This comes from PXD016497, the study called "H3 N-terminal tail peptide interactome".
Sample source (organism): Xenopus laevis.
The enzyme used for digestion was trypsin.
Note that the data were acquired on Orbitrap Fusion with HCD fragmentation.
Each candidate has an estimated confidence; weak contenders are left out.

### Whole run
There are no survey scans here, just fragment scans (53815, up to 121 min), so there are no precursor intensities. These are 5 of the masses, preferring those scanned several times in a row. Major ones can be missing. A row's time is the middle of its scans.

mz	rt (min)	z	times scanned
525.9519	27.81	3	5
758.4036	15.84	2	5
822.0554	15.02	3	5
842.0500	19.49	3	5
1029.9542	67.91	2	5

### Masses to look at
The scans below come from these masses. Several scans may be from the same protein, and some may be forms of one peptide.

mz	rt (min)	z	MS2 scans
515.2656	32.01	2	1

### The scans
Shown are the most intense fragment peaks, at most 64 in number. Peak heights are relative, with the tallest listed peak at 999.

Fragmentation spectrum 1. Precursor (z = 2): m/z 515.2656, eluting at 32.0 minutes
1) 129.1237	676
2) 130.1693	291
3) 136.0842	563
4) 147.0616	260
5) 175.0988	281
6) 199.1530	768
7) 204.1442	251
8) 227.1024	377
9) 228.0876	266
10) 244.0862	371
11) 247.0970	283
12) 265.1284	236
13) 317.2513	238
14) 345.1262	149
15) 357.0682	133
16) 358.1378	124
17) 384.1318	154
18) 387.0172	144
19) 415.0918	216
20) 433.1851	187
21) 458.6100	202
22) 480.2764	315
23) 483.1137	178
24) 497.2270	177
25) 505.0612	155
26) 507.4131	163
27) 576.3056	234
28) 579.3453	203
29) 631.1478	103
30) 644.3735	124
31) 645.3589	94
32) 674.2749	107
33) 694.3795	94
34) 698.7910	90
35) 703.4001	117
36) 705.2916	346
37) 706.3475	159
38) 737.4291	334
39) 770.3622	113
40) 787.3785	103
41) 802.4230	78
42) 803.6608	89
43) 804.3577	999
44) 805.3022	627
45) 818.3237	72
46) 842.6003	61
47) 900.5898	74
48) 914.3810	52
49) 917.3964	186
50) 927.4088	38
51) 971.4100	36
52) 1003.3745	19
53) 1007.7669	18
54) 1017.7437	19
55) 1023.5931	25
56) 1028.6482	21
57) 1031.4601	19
Possible peptides:
1. EYGTVYLGK, fairly confident
Annotated peaks: a2 265.1284, b4-H2O 433.1851, y4 480.2764, y5 579.3453, y7 737.4291

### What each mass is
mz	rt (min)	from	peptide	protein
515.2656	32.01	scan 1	EYGTVYLGK	snd1.L